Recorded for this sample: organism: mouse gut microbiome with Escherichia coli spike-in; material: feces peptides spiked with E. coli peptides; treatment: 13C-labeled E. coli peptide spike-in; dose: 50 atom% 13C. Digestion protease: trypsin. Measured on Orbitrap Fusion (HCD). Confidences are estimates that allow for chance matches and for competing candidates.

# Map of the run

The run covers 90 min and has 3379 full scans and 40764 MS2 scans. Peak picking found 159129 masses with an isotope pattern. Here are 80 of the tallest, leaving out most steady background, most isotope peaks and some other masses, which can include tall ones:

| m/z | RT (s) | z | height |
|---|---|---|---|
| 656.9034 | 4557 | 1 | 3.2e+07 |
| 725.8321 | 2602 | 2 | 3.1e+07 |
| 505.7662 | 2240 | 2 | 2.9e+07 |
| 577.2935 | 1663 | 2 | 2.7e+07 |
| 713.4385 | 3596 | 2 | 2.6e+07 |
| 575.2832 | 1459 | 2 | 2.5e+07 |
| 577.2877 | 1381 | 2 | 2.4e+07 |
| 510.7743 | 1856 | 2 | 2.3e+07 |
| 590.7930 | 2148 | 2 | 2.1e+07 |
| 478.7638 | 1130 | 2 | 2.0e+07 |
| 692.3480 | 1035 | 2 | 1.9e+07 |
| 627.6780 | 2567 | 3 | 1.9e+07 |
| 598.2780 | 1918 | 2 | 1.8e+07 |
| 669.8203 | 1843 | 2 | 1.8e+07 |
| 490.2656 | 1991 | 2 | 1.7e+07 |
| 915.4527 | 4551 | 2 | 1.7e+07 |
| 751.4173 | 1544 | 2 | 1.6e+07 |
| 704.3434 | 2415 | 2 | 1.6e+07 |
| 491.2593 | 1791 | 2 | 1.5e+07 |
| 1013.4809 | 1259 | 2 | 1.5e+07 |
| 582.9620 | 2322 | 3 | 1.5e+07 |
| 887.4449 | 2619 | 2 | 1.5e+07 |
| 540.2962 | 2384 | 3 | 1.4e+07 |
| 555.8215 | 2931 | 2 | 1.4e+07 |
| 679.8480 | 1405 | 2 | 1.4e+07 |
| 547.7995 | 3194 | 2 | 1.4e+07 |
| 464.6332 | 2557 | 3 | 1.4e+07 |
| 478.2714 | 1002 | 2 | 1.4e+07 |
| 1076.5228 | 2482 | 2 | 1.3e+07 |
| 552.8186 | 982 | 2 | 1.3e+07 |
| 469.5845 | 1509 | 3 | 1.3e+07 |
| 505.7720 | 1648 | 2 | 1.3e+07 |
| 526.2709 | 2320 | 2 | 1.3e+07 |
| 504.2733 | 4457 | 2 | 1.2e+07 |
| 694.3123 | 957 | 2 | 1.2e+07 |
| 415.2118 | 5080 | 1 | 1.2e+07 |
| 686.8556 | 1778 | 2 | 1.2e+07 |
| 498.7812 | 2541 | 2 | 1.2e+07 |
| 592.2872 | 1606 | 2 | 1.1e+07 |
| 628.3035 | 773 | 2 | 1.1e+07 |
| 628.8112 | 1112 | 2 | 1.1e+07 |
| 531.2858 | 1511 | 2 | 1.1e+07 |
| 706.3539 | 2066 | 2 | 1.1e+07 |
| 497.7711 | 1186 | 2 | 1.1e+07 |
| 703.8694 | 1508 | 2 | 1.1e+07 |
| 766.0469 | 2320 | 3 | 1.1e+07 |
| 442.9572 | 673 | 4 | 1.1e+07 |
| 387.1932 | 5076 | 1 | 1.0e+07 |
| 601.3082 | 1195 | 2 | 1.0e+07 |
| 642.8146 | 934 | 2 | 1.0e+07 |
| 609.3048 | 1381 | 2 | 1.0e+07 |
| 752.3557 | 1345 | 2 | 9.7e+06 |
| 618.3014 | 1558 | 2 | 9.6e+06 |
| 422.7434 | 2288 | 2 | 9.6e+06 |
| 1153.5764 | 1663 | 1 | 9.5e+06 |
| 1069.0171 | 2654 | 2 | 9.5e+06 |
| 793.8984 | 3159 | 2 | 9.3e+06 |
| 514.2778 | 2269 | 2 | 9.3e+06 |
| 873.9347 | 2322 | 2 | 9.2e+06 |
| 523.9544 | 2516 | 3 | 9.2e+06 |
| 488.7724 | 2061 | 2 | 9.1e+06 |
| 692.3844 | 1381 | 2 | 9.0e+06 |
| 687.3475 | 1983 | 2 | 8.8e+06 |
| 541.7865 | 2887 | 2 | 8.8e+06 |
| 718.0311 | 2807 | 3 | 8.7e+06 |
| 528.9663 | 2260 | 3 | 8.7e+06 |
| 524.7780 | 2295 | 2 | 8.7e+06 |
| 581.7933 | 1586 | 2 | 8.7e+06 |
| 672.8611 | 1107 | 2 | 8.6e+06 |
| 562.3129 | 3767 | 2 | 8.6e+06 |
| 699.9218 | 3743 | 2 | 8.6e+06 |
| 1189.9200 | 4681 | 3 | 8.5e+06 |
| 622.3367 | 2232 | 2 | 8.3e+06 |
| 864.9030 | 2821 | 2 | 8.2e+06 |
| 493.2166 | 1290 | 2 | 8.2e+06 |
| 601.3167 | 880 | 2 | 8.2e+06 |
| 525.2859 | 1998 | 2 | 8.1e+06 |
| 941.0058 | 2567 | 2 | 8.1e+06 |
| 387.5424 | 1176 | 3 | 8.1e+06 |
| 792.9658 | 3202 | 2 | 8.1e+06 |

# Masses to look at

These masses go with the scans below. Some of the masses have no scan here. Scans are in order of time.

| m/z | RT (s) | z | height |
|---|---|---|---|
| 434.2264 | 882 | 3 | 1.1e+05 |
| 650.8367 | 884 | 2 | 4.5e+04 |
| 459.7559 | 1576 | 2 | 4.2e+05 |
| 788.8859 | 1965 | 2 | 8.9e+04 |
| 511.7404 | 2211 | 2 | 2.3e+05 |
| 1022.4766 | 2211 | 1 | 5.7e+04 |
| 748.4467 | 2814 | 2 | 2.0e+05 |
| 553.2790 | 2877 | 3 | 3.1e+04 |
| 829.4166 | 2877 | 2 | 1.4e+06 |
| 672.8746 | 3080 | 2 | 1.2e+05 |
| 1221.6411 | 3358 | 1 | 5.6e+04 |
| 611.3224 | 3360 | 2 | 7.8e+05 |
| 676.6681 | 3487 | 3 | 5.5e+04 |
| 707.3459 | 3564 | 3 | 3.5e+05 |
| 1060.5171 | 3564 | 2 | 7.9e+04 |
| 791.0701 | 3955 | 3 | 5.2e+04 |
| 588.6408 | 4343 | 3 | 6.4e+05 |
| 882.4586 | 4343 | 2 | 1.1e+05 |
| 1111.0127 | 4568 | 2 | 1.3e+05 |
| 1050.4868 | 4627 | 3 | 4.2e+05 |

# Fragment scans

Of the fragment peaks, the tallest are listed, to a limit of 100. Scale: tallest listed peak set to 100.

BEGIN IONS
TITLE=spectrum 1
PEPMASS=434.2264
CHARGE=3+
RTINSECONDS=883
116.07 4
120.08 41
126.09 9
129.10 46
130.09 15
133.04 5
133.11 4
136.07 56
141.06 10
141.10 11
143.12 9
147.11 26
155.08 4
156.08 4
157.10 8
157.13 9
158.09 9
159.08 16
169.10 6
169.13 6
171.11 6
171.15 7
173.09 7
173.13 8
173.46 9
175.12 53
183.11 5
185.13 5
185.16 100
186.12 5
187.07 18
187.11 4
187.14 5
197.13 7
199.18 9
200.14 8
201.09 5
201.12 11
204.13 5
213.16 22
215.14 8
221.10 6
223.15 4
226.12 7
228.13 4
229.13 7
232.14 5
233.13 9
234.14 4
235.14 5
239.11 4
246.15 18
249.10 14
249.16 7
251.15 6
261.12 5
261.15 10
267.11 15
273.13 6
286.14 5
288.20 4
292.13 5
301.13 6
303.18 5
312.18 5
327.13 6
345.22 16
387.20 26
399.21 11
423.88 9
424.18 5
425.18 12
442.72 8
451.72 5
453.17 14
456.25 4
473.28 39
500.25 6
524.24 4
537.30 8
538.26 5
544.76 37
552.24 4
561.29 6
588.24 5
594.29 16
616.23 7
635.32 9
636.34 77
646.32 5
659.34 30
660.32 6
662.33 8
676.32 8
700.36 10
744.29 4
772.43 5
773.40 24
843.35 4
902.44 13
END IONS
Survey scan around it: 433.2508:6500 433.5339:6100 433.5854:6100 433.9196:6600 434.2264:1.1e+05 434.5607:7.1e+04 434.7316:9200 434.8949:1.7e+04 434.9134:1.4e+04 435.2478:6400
Assigned peaks: 175.12 is y(1) +R, 246.15 is y(2) +A, 345.22 is y(3) +V, 473.28 is y(4) +Q, 636.34 is y(5) +Y, 773.40 is y(6) +H, 387.20 is y(6)^2, 902.44 is y(7) +E, 451.72 is y(7)^2, 544.76 is y(9)^2 +GE, 594.29 is y(10)^2 +V, 213.16 is b(2) +IV, 158.09 is y(1)-17, 229.13 is y(2)-17, 456.25 is y(4)-17, 442.72 is y(7)-18^2, 185.16 is a(2), 129.10 is internal VG-28, 143.12 is internal VA-28, 157.10 is internal VG, 159.08 is internal GE-28, 171.11 is internal VA, 187.07 is internal GE, 200.14 is internal QV-28, 228.13 is internal QV, 239.11 is internal EH-28, 249.10 is internal EH-18, 267.11 is internal EH, 273.13 is internal HY-28, 286.14 is internal VGE, 292.13 is internal YQ, 301.13 is internal HY, 453.17 is internal GEEH, 136.07 is imm(Y)
Peptide matches: {"IVGEEHYQVAR": "high"}

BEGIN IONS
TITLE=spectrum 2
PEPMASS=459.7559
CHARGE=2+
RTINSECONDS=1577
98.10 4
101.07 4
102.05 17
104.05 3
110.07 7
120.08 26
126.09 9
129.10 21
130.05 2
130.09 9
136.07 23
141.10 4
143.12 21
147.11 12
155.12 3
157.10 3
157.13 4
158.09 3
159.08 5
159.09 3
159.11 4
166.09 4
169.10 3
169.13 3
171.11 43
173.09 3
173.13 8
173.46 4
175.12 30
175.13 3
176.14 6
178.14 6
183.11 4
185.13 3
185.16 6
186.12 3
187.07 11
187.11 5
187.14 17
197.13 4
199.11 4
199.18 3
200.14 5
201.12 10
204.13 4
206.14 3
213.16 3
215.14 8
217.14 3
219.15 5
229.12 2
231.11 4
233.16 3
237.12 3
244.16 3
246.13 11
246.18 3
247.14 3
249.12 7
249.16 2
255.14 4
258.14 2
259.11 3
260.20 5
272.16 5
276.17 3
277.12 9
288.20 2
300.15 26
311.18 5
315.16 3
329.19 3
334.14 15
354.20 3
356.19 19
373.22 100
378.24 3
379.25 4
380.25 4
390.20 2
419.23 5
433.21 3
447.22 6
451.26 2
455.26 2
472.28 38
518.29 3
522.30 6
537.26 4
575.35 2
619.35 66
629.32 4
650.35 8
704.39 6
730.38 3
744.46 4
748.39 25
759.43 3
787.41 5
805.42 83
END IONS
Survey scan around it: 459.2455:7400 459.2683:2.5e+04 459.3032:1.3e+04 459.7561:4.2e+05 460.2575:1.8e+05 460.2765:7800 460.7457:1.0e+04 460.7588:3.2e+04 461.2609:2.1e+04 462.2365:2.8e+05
Assigned peaks: 175.12 is y(1) +R, 276.17 is y(2) +T, 373.22 is y(3) +P, 472.28 is y(4) +V, 619.35 is y(5) +F, 748.39 is y(6) +E, 805.42 is y(7) +G, 171.11 is b(2) +LG, 300.15 is b(3) +E, 447.22 is b(4) +F, 158.09 is y(1)-17, 356.19 is y(3)-17, 455.26 is y(4)-17, 730.38 is y(6)-18, 787.41 is y(7)-18, 143.12 is a(2), 272.16 is a(3), 419.23 is a(4), 159.08 is internal GE-28, 169.13 is internal VP-28, 187.07 is internal GE, 197.13 is internal VP, 199.11 is internal PT, 219.15 is internal FV-28, 247.14 is internal FV, 249.12 is internal EF-28, 259.11 is internal EF-18, 277.12 is internal EF, 334.14 is internal GEF, 433.21 is internal GEFV, 102.05 is imm(E), 120.08 is imm(F)
Peptide matches: {"LGEFVPTR": "high"}

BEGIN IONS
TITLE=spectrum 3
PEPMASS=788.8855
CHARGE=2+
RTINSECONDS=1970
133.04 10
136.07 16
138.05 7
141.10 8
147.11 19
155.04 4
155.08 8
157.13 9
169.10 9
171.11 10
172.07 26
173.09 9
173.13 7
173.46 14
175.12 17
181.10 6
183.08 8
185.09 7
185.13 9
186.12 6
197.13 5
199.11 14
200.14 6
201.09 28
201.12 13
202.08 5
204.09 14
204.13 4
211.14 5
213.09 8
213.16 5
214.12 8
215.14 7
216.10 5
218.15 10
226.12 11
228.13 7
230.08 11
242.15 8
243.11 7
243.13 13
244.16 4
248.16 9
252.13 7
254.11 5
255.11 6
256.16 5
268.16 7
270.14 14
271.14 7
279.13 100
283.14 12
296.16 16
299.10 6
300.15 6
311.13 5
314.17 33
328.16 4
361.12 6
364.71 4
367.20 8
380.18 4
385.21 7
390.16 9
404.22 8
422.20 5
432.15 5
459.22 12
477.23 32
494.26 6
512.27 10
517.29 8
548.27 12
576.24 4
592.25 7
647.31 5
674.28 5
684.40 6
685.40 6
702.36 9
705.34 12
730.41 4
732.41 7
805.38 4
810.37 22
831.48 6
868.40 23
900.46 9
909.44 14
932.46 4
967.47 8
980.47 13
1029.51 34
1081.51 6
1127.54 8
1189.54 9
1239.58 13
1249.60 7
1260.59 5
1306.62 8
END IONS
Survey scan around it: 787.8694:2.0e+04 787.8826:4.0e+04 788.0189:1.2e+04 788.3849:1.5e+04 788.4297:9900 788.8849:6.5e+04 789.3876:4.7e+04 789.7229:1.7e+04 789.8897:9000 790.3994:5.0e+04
Assigned peaks: 147.11 is y(1) +K, 218.15 is y(2) +A, 517.29 is y(5) +GEI, 730.41 is y(7) +NV, 932.46 is y(9) +SD, 1029.51 is y(10) +P, 1189.54 is y(11) +C[Carbamidomethyl], 1260.59 is y(12) +A, 201.09 is b(2) +EA, 314.17 is b(3) +L, 385.21 is b(4) +A, 200.14 is y(2)-18, 201.12 is y(2)-17, 183.08 is b(2)-18, 296.16 is b(3)-18, 367.20 is b(4)-18, 173.09 is a(2), 256.16 is internal ALA, 271.14 is internal NVG, 300.15 is internal GEI, 133.04 is imm(C(cam))
Peptide matches: {"EALAC[Carbamidomethyl]PSDNVGEIAK as its M+3 isotope": "high"}

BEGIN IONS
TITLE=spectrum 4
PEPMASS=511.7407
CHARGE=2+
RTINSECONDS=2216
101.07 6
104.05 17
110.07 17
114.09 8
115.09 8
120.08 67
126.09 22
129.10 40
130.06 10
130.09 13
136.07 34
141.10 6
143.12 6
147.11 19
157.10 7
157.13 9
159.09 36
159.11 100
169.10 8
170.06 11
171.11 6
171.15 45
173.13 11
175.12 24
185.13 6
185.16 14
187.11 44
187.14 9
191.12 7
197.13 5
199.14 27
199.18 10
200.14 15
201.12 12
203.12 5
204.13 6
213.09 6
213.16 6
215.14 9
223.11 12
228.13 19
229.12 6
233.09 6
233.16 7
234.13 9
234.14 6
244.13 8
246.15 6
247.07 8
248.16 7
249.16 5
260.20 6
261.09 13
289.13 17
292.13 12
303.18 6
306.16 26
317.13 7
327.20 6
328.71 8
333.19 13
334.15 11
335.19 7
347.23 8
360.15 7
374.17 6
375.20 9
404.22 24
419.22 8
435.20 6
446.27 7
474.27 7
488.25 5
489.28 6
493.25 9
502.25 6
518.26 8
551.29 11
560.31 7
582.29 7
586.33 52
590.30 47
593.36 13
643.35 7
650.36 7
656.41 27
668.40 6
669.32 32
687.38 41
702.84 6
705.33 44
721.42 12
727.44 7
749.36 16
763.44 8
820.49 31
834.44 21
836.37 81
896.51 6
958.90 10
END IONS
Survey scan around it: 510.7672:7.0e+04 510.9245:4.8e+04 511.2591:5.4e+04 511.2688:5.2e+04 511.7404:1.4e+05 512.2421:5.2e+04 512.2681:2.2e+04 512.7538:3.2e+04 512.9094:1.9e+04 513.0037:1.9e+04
Assigned peaks: 175.12 is y(1) +R, 246.15 is y(2) +A, 333.19 is y(3) +S, 404.22 is y(4) +A, 590.30 is y(5) +W, 705.33 is y(6) +D, 836.37 is y(7) +M, 187.11 is b(2) +SV, 169.10 is b(2)-18, 159.11 is a(2), 104.05 is imm(M), 159.09 is imm(W)
Peptide matches: {"SVMDWASAR": "high"}

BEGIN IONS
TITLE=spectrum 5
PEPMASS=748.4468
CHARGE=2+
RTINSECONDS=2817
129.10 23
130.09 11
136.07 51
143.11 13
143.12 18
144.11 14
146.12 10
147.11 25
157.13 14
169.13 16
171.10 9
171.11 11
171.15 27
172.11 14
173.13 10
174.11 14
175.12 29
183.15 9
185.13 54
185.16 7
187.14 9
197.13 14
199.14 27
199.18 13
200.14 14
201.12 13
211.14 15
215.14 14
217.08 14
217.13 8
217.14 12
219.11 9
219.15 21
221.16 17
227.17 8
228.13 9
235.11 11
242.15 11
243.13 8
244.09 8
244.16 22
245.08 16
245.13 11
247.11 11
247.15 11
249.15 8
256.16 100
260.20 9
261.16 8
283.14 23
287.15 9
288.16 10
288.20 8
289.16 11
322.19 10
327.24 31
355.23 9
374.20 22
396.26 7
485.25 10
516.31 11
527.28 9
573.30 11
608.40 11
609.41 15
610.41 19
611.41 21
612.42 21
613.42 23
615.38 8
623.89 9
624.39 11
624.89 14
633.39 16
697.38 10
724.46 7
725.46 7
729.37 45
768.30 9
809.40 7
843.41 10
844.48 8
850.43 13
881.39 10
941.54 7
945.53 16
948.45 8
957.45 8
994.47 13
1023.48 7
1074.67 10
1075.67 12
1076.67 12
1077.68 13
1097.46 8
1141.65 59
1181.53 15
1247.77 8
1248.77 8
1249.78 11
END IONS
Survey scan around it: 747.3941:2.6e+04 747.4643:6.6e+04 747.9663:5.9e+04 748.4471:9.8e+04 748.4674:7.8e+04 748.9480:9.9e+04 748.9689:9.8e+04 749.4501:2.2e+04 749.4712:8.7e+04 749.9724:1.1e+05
Assigned peaks: 147.11 is y(1) +K, 516.31 is y(5), 615.38 is y(6) +V, 844.48 is y(9) +SAA, 945.53 is y(10) +T, 1141.65 is y(12) +PV, 185.13 is b(2) +LA, 256.16 is b(3) +A, 355.23 is b(4) +V, 129.10 is y(1)-18, 130.09 is y(1)-17, 157.13 is a(2), 327.24 is a(4), 242.15 is internal AAV, 288.16 is internal VTS, 527.28 is internal PVTSAA
Peptide matches: {"LAAVPVTSAAVALQGK": "high"}

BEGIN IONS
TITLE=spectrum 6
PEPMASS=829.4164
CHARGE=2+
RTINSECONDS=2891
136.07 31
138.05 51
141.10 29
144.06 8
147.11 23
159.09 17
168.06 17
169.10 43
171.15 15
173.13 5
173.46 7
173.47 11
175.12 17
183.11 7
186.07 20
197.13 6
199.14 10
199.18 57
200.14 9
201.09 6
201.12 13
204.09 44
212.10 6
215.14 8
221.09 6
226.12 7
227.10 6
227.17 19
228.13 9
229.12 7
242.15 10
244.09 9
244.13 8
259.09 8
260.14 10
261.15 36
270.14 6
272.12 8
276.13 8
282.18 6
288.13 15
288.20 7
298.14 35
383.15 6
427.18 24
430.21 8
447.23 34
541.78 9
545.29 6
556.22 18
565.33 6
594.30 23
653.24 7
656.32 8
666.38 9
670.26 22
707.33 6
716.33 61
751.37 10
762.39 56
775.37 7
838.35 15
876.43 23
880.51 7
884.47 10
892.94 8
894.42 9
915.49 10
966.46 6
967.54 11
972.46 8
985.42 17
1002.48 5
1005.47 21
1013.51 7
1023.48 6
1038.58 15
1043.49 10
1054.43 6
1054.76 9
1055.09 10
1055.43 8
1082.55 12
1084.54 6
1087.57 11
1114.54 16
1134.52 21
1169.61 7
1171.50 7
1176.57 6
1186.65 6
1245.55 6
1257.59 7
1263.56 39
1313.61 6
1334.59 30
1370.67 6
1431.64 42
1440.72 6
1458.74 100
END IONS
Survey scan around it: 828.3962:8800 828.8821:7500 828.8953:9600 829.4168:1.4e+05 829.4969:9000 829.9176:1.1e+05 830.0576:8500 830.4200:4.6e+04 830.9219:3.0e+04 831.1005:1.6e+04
Assigned peaks: 147.11 is y(1) +K, 261.15 is y(2) +N, 447.23 is y(3) +W, 594.30 is y(4) +F, 762.39 is y(6) +PA, 876.43 is y(7) +N, 1005.47 is y(8) +E, 1134.52 is y(9) +E, 1263.56 is y(10) +E, 1334.59 is y(11) +A, 1431.64 is y(12) +P, 716.33 is y(12)^2, 227.17 is b(2) +II, 244.13 is y(2)-17, 430.21 is y(3)-17, 1245.55 is y(10)-18, 707.33 is y(12)-18^2, 199.18 is a(2), 282.18 is internal IPA, 298.14 is internal PAE, 427.18 is internal PAEE, 556.22 is internal PAEEE, 670.26 is internal PAEEEN, 159.09 is imm(W)
Peptide matches: {"IIPAEEENPAFWNK": "high"}

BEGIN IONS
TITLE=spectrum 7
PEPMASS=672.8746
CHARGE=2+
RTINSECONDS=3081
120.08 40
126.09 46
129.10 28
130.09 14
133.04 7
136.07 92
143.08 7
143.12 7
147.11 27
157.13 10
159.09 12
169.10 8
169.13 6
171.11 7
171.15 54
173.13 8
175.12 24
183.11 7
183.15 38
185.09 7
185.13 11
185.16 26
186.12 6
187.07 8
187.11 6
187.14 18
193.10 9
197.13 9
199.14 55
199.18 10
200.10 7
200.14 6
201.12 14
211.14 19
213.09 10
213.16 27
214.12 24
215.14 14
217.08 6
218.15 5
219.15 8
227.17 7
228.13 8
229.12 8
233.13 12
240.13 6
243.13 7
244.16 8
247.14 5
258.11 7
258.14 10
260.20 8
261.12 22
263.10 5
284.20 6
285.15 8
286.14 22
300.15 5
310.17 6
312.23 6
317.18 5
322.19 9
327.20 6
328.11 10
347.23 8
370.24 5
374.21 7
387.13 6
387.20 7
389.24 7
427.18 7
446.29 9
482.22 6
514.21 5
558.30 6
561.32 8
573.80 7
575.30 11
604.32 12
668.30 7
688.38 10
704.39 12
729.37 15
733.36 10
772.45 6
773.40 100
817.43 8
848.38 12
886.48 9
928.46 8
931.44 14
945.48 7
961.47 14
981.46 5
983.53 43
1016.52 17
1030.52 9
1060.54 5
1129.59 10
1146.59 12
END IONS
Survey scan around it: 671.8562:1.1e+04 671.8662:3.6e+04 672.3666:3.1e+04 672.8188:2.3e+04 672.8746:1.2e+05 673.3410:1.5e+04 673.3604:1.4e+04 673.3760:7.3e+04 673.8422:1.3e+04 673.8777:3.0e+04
Assigned peaks: 147.11 is y(1) +K, 260.20 is y(2) +L, 347.23 is y(3) +S, 446.29 is y(4) +V, 561.32 is y(5) +D, 773.40 is y(7) +PD, 387.20 is y(7)^2, 886.48 is y(8) +I, 983.53 is y(9) +P, 1146.59 is y(10) +Y, 573.80 is y(10)^2, 199.14 is b(2) +VV, 129.10 is y(1)-18, 130.09 is y(1)-17, 171.15 is a(2), 328.11 is internal PDD, 374.21 is internal YPI, 427.18 is internal PDDV, 514.21 is internal PDDVS, 136.07 is imm(Y)
Peptide matches: {"VVYPIPDDVSLK": "high"}

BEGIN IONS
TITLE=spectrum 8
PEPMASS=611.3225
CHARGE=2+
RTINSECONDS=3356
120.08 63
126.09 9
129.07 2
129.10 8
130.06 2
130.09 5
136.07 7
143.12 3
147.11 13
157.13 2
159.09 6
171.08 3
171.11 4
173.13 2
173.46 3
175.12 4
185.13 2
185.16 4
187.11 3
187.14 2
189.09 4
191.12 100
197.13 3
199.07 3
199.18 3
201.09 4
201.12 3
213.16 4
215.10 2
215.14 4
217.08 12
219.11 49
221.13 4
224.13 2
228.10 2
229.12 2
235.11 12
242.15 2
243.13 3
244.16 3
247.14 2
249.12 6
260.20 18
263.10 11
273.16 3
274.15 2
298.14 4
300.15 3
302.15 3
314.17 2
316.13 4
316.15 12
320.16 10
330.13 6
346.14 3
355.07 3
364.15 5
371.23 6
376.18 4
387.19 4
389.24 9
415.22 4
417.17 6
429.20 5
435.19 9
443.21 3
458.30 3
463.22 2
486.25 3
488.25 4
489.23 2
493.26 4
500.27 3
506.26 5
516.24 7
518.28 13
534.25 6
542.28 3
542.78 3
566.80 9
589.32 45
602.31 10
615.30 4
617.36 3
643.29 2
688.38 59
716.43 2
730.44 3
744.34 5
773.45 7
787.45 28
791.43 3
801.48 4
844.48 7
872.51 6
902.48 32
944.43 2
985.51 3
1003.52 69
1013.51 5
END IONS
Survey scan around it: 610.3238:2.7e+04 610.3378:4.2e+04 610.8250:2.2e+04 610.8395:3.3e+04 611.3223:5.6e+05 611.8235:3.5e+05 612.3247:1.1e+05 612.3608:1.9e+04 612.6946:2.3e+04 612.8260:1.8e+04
Assigned peaks: 147.11 is y(1) +K, 260.20 is y(2) +L, 389.24 is y(3) +E, 518.28 is y(4) +E, 589.32 is y(5) +A, 688.38 is y(6) +V, 787.45 is y(7) +V, 902.48 is y(8) +D, 1003.52 is y(9) +T, 219.11 is b(2) +AF, 320.16 is b(3) +T, 435.19 is b(4) +D, 534.25 is b(5) +V, 129.10 is y(1)-18, 130.09 is y(1)-17, 371.23 is y(3)-18, 500.27 is y(4)-18, 985.51 is y(9)-18, 493.26 is y(9)-18^2, 566.80 is y(10)-18^2, 302.15 is b(3)-18, 417.17 is b(4)-18, 516.24 is b(5)-18, 944.43 is b(9)-18, 191.12 is a(2), 506.26 is a(5), 602.31 is p-18^2, 143.12 is internal VA-28, 171.11 is internal VA, 187.11 is internal DV-28, 189.09 is internal TD-28, 199.07 is internal TD-18, 201.09 is internal AE, 215.10 is internal DV, 215.14 is internal EL-28, 217.08 is internal TD, 221.13 is internal FT-28, 243.13 is internal EL, 249.12 is internal FT, 298.14 is internal TDV-18, 300.15 is internal VAE, 314.17 is internal DVV, 316.15 is internal TDV, 330.13 is internal AEE, 346.14 is internal FTD-18, 364.15 is internal FTD, 415.22 is internal TDVV, 429.20 is internal VAEE, 443.21 is internal AEEL, 463.22 is internal FTDV, 120.08 is imm(F)
Peptide matches: {"AFTDVVAEELK": "high"}

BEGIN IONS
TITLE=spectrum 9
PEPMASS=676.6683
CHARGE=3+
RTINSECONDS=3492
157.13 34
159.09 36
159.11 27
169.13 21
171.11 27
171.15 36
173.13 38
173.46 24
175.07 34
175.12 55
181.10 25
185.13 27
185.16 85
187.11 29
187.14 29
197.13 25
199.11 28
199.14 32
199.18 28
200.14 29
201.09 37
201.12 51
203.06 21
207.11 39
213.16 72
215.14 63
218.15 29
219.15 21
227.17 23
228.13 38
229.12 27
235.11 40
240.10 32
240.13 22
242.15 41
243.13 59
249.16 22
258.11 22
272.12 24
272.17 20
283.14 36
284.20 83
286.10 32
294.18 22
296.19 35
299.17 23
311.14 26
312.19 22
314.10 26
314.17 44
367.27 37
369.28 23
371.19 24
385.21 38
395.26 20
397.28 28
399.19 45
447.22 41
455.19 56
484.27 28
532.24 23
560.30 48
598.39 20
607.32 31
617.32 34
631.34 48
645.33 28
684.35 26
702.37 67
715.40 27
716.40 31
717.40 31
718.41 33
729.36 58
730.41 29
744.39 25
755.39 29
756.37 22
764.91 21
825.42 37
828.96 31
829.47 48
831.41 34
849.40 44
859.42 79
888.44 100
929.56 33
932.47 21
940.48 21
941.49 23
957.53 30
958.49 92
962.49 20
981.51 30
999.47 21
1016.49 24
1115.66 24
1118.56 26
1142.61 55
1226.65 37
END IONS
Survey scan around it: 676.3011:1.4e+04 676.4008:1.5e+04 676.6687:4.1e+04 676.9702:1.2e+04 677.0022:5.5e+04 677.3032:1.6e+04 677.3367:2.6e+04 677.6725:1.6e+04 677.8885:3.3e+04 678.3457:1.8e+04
Assigned peaks: 218.15 is y(2) +AK, 447.22 is y(4) +ND, 560.30 is y(5) +L, 631.34 is y(6) +A, 702.37 is y(7) +A, 831.41 is y(8) +E, 888.44 is y(9) +G, 1016.49 is y(10) +Q, 243.13 is b(2) +LE, 371.19 is b(4) +GA, 484.27 is b(5) +I, 684.35 is b(7) +AE, 755.39 is b(8) +A, 200.14 is y(2)-18, 201.12 is y(2)-17, 999.47 is y(10)-17, 215.14 is a(2)
Peptide matches: {"LEGAIAEAEQQGEAALNDAK": "low", "LEAAVAEAEQQGEAALNDAK": "low"}

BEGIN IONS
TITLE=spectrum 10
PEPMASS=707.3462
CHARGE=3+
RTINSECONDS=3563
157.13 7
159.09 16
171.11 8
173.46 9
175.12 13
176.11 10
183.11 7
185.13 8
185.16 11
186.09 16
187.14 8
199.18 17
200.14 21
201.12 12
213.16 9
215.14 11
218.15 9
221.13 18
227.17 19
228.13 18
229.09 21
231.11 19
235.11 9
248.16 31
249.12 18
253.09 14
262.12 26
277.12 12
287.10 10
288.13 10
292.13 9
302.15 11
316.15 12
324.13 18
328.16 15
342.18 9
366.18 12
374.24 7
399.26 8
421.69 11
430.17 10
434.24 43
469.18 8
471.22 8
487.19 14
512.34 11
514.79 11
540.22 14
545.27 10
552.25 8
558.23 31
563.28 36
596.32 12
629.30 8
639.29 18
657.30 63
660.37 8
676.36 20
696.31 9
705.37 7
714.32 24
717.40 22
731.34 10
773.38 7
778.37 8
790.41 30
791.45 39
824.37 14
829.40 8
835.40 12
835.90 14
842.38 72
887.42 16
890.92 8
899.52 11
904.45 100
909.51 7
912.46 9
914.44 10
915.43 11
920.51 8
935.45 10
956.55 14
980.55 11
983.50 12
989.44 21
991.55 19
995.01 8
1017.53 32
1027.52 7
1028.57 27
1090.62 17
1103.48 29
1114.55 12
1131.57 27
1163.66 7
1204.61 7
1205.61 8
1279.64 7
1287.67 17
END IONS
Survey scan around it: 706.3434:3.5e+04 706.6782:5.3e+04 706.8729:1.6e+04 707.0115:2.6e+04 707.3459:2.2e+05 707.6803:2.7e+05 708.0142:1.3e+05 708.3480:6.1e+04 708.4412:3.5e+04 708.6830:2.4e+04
Assigned peaks: 248.16 is y(2) +TK, 434.24 is y(3) +W, 563.28 is y(4) +E, 676.36 is y(5) +L, 790.41 is y(6) +N, 904.45 is y(7) +N, 1017.53 is y(8) +I, 1131.57 is y(9) +N, 324.13 is b(3) +EGH, 487.19 is b(4) +Y, 558.23 is b(5) +A, 657.30 is b(6) +V, 714.32 is b(7) +G, 842.38 is b(8) +Q, 421.69 is b(8)^2, 989.44 is b(9) +F, 1103.48 is b(10) +N, 552.25 is b(10)^2, 545.27 is y(4)-18, 773.38 is y(6)-17, 887.42 is y(7)-17, 1114.55 is y(9)-17, 469.18 is b(4)-18, 540.22 is b(5)-18, 639.29 is b(6)-18, 696.31 is b(7)-18, 824.37 is b(8)-18, 629.30 is a(6), 171.11 is internal AV, 186.09 is internal GQ, 200.14 is internal NI-28, 228.13 is internal NI, 229.09 is internal NN, 235.11 is internal YA, 262.12 is internal FN, 288.13 is internal WT, 342.18 is internal NIN, 471.22 is internal NNLE, 159.09 is imm(W)
Peptide matches: {"EGHYAVGQFNINNLEWTK": "high"}

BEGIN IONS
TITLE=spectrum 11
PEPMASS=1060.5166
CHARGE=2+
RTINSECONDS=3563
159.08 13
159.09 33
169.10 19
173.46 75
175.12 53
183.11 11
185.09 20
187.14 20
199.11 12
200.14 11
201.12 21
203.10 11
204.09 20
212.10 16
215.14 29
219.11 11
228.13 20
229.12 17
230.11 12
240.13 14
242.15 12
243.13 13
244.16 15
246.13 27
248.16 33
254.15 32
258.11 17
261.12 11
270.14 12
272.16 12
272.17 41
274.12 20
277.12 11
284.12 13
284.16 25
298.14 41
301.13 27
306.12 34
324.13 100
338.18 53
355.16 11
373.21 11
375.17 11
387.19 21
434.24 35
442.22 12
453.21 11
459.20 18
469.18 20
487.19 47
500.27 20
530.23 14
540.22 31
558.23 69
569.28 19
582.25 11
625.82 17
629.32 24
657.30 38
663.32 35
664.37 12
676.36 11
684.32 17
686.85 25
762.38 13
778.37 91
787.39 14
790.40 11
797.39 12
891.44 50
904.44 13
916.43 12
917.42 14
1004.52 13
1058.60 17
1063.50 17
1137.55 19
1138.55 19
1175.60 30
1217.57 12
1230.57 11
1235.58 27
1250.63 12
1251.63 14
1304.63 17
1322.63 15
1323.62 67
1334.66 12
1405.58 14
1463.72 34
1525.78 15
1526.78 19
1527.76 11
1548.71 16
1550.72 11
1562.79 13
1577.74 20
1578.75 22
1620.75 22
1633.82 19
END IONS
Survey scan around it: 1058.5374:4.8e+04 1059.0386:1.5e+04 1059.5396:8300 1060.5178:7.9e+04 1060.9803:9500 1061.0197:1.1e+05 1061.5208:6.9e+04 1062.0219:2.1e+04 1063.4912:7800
Same neutral mass as scan 10, at another charge and at about the same time. Recurring here: that scan's b(4), b(5), b(6), y(2), y(3), y(5), y(6) and y(7).
Assigned peaks: 248.16 is y(2) +TK, 434.24 is y(3) +W, 676.36 is y(5) +LE, 790.40 is y(6) +N, 904.44 is y(7) +N, 1463.72 is y(12), 1562.79 is y(13) +V, 1633.82 is y(14) +A, 324.13 is b(3) +EGH, 487.19 is b(4) +Y, 558.23 is b(5) +A, 657.30 is b(6) +V, 306.12 is b(3)-18, 469.18 is b(4)-18, 540.22 is b(5)-18, 159.08 is a(2), 459.20 is a(4), 530.23 is a(5), 228.13 is internal AVG, 159.09 is imm(W)
Peptide matches: {"EGHYAVGQFNINNLEWTK": "high"}

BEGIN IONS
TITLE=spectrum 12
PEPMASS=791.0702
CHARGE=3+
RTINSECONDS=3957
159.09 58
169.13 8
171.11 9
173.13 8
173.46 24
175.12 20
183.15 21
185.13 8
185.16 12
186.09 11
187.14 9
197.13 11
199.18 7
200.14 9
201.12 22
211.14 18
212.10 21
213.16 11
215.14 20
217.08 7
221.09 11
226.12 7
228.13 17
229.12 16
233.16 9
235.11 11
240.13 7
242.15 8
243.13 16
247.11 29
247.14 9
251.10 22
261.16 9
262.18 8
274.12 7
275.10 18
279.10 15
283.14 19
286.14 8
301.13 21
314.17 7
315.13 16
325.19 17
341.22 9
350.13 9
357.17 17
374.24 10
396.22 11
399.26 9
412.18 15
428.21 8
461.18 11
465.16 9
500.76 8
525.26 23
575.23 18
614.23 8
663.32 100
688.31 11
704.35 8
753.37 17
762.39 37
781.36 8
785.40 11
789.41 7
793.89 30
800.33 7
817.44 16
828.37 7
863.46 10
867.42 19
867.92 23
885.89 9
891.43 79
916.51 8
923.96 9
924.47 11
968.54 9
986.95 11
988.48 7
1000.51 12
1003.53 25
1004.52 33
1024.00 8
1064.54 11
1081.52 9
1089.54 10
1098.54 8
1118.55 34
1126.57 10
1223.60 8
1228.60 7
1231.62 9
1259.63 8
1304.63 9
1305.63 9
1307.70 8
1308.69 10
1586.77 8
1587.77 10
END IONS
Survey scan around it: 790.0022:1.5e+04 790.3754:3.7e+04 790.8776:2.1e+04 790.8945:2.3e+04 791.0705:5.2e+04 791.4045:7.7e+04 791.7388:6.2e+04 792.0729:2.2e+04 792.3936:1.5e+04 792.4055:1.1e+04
Assigned peaks: nothing assigned
Peptide matches: unknown

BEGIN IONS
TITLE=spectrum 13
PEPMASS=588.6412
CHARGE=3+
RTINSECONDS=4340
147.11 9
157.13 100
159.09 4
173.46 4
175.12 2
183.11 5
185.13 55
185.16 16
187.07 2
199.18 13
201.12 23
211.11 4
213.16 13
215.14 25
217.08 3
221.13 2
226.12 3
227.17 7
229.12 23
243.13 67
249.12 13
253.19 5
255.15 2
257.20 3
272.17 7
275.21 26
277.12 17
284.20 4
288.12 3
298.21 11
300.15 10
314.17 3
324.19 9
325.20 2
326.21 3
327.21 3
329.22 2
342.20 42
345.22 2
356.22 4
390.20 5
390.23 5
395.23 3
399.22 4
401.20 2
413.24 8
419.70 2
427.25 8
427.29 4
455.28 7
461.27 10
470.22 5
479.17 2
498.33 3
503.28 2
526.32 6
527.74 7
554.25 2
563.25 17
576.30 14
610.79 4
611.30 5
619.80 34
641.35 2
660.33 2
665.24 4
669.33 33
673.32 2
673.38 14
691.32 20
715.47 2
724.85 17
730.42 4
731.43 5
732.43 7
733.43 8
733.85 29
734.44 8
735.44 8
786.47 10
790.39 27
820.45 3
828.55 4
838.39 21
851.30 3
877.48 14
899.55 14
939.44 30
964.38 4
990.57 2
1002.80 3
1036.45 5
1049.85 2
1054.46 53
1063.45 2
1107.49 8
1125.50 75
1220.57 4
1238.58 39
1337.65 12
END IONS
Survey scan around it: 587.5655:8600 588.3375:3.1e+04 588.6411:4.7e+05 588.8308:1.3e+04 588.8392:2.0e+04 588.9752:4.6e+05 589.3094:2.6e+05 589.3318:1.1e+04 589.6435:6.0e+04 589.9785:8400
Assigned peaks: 147.11 is y(1) +K, 275.21 is y(2) +K, 390.23 is y(3) +D, 461.27 is y(4) +A, 576.30 is y(5) +D, 691.32 is y(6) +D, 838.39 is y(7) +F, 419.70 is y(7)^2, 939.44 is y(8) +T, 470.22 is y(8)^2, 1054.46 is y(9) +D, 527.74 is y(9)^2, 1125.50 is y(10) +A, 563.25 is y(10)^2, 1238.58 is y(11) +L, 619.80 is y(11)^2, 1337.65 is y(12) +V, 669.33 is y(12)^2, 733.85 is y(13)^2 +E, 790.39 is y(14)^2 +I, 185.13 is b(2) +AL, 298.21 is b(3) +I, 427.25 is b(4) +E, 526.32 is b(5) +V, 257.20 is y(2)-18, 673.32 is y(6)-18, 1036.45 is y(9)-18, 1107.49 is y(10)-18, 554.25 is y(10)-18^2, 1220.57 is y(11)-18, 610.79 is y(11)-18^2, 660.33 is y(12)-18^2, 724.85 is y(13)-18^2, 157.13 is a(2), 498.33 is a(5), 185.16 is internal VL-28, 187.07 is internal AD, 199.18 is internal LI-28, 201.12 is internal EV-28, 211.11 is internal EV-18, 213.16 is internal VL, 215.14 is internal IE-28, 217.08 is internal DT, 221.13 is internal TF-28, 227.17 is internal LI, 229.12 is internal EV, 243.13 is internal IE, 249.12 is internal TF, 284.20 is internal VLA, 288.12 is internal ADT, 300.15 is internal LAD, 324.19 is internal IEV-18, 342.20 is internal IEV, 356.22 is internal LIE, 399.22 is internal VLAD, 401.20 is internal LADT, 413.24 is internal EVLA, 455.28 is internal LIEV, 479.17 is internal DTFD, 611.30 is y(11)-18^2 13C
Peptide matches: {"ALIEVLADTFDDADKK": "high"}

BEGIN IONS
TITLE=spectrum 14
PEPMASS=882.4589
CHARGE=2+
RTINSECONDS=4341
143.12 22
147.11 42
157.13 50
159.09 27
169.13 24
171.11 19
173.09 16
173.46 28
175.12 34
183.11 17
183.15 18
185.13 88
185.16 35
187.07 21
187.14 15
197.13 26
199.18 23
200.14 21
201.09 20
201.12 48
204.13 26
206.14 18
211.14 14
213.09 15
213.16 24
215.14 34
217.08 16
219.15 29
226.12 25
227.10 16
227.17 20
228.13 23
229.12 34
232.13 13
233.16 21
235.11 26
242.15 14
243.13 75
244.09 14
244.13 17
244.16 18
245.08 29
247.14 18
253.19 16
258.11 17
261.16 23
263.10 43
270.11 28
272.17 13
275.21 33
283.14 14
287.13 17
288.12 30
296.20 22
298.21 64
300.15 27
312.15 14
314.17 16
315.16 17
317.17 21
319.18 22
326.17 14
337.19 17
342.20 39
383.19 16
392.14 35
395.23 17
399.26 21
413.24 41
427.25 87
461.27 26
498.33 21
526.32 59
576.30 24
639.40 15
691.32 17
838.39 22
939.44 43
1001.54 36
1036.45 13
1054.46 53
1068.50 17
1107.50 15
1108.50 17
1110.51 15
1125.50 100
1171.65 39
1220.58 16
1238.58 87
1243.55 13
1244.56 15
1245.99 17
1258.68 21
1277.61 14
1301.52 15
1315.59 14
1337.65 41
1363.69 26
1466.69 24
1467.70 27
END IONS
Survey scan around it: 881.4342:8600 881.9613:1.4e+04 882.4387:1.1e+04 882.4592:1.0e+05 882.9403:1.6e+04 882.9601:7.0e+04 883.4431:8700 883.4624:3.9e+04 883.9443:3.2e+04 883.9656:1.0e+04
Same neutral mass as scan 13, in a different charge state and at about the same time. Shared peaks include that scan's y(5), y(6), y(7), y(8), y(9), y(10), y(11) and y(12).
Assigned peaks: 147.11 is y(1) +K, 275.21 is y(2) +K, 461.27 is y(4) +AD, 576.30 is y(5) +D, 691.32 is y(6) +D, 838.39 is y(7) +F, 939.44 is y(8) +T, 1054.46 is y(9) +D, 1125.50 is y(10) +A, 1238.58 is y(11) +L, 1337.65 is y(12) +V, 1466.69 is y(13) +E, 185.13 is b(2) +AL, 298.21 is b(3) +I, 427.25 is b(4) +E, 526.32 is b(5) +V, 639.40 is b(6) +L, 1036.45 is y(9)-18, 1107.50 is y(10)-18, 1220.58 is y(11)-18, 157.13 is a(2), 399.26 is a(4), 498.33 is a(5), 270.11 is internal ADT-18, 288.12 is internal ADT, 300.15 is internal LAD, 315.16 is internal ADK, 342.20 is internal IEV, 413.24 is internal EVLA, 1108.50 is y(10)-18 13C, 1467.70 is y(13) 13C
Peptide matches: {"ALIEVLADTFDDADKK": "high"}

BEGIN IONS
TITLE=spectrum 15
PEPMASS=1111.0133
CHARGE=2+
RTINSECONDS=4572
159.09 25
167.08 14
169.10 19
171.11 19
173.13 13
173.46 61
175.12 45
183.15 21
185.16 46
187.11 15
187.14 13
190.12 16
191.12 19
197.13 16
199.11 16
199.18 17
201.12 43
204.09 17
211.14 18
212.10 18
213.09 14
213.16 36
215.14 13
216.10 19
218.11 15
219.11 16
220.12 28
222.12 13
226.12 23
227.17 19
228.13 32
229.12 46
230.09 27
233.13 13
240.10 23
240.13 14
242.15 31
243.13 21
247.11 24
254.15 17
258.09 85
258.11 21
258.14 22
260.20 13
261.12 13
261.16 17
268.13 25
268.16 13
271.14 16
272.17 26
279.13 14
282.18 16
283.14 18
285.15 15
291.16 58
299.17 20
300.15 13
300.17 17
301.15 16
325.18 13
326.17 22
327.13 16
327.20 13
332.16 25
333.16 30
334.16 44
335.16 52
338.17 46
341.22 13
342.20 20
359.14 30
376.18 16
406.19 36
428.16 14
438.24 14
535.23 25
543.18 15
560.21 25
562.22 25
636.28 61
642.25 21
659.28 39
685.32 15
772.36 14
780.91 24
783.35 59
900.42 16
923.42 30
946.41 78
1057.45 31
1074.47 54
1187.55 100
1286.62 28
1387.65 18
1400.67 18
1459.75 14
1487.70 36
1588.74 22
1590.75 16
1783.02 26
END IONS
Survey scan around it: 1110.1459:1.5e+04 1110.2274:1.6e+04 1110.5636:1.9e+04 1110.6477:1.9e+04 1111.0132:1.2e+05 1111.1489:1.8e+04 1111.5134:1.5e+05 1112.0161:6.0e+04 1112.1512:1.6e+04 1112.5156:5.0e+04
Assigned peaks: 291.16 is y(3) +GSK, 406.19 is y(4) +D, 535.23 is y(5) +E, 636.28 is y(6) +T, 783.35 is y(7) +F, 946.41 is y(8) +Y, 1074.47 is y(9) +Q, 1187.55 is y(10) +L, 1286.62 is y(11) +V, 1400.67 is y(12) +N, 1487.70 is y(13) +S, 1588.74 is y(14) +T, 923.42 is y(16)^2 +PC[Carbamidomethyl], 229.12 is b(2) +LD, 376.18 is b(3) +F, 1057.45 is y(9)-17, 201.12 is a(2), 283.14 is internal SNV-18, 301.15 is internal SNV, 327.20 is internal NVL, 341.22 is internal VLQ, 359.14 is internal PC[Carbamidomethyl]T, 560.21 is internal PC[Carbamidomethyl]TSN, 659.28 is internal PC[Carbamidomethyl]TSNV
Peptide matches: {"LDFPC[Carbamidomethyl]TSNVLQYFTEDGSK": "high"}

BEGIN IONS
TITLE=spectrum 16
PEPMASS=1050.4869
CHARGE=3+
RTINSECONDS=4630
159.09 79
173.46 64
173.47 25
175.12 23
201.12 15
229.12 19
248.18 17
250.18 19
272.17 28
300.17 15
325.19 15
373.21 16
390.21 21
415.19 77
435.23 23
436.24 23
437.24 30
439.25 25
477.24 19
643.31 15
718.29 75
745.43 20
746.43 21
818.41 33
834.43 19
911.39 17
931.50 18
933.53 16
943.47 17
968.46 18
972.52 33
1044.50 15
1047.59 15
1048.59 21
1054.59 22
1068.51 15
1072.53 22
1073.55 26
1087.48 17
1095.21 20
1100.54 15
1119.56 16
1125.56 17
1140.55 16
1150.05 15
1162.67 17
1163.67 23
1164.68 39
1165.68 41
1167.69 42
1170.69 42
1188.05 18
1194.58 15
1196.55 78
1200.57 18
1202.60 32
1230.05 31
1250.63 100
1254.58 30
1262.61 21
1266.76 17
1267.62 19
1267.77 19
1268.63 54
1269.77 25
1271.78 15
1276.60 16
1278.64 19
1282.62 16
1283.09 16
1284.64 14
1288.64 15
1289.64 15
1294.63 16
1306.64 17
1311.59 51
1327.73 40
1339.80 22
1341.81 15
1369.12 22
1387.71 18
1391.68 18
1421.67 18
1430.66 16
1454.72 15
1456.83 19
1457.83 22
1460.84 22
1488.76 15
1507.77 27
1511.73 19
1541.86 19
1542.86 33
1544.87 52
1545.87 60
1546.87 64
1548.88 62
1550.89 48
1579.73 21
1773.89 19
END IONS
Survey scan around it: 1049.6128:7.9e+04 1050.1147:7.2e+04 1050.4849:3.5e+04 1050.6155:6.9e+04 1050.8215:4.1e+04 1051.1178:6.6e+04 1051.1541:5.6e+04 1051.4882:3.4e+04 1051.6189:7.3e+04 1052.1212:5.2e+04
Assigned peaks: 943.47 is y(7), 1072.53 is y(8) +E, 1306.64 is y(10) +YA, 1196.55 is y(20)^2, 1311.59 is y(22)^2 +DD, 229.12 is b(2) +LD, 415.19 is b(3) +W, 643.31 is b(5) +LD, 1125.56 is y(9)-18, 1288.64 is y(10)-18, 1188.05 is y(20)-17^2, 201.12 is a(2), 1044.50 is p-18^3, 159.09 is imm(W), 1289.64 is y(10)-18 13C
Peptide matches: {"LDWLDDPC[Carbamidomethyl]SLNIESANYAEHWC[Carbamidomethyl]SLLK": "fairly high"}

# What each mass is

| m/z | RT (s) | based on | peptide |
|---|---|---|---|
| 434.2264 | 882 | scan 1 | IVGEEHYQVAR |
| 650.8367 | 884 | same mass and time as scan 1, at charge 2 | IVGEEHYQVAR |
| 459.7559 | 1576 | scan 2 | LGEFVPTR |
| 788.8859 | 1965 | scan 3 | EALAC[Carbamidomethyl]PSDNVGEIAK as its M+3 isotope |
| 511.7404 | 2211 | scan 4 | SVMDWASAR |
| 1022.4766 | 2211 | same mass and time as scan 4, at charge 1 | SVMDWASAR |
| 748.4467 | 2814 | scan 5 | LAAVPVTSAAVALQGK |
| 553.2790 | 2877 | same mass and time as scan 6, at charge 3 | IIPAEEENPAFWNK |
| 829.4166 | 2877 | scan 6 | IIPAEEENPAFWNK |
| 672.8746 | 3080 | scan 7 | VVYPIPDDVSLK |
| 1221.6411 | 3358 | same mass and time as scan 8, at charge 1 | AFTDVVAEELK |
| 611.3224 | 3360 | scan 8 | AFTDVVAEELK |
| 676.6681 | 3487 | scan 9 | LEGAIAEAEQQGEAALNDAK (only a guess) |
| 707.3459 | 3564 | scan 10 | EGHYAVGQFNINNLEWTK |
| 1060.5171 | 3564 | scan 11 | EGHYAVGQFNINNLEWTK |
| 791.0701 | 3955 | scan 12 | unlabelled |
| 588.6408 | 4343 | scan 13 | ALIEVLADTFDDADKK |
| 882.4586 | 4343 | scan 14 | ALIEVLADTFDDADKK |
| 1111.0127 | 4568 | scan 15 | LDFPC[Carbamidomethyl]TSNVLQYFTEDGSK |
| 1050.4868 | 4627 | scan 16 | LDWLDDPC[Carbamidomethyl]SLNIESANYAEHWC[Carbamidomethyl]SLLK |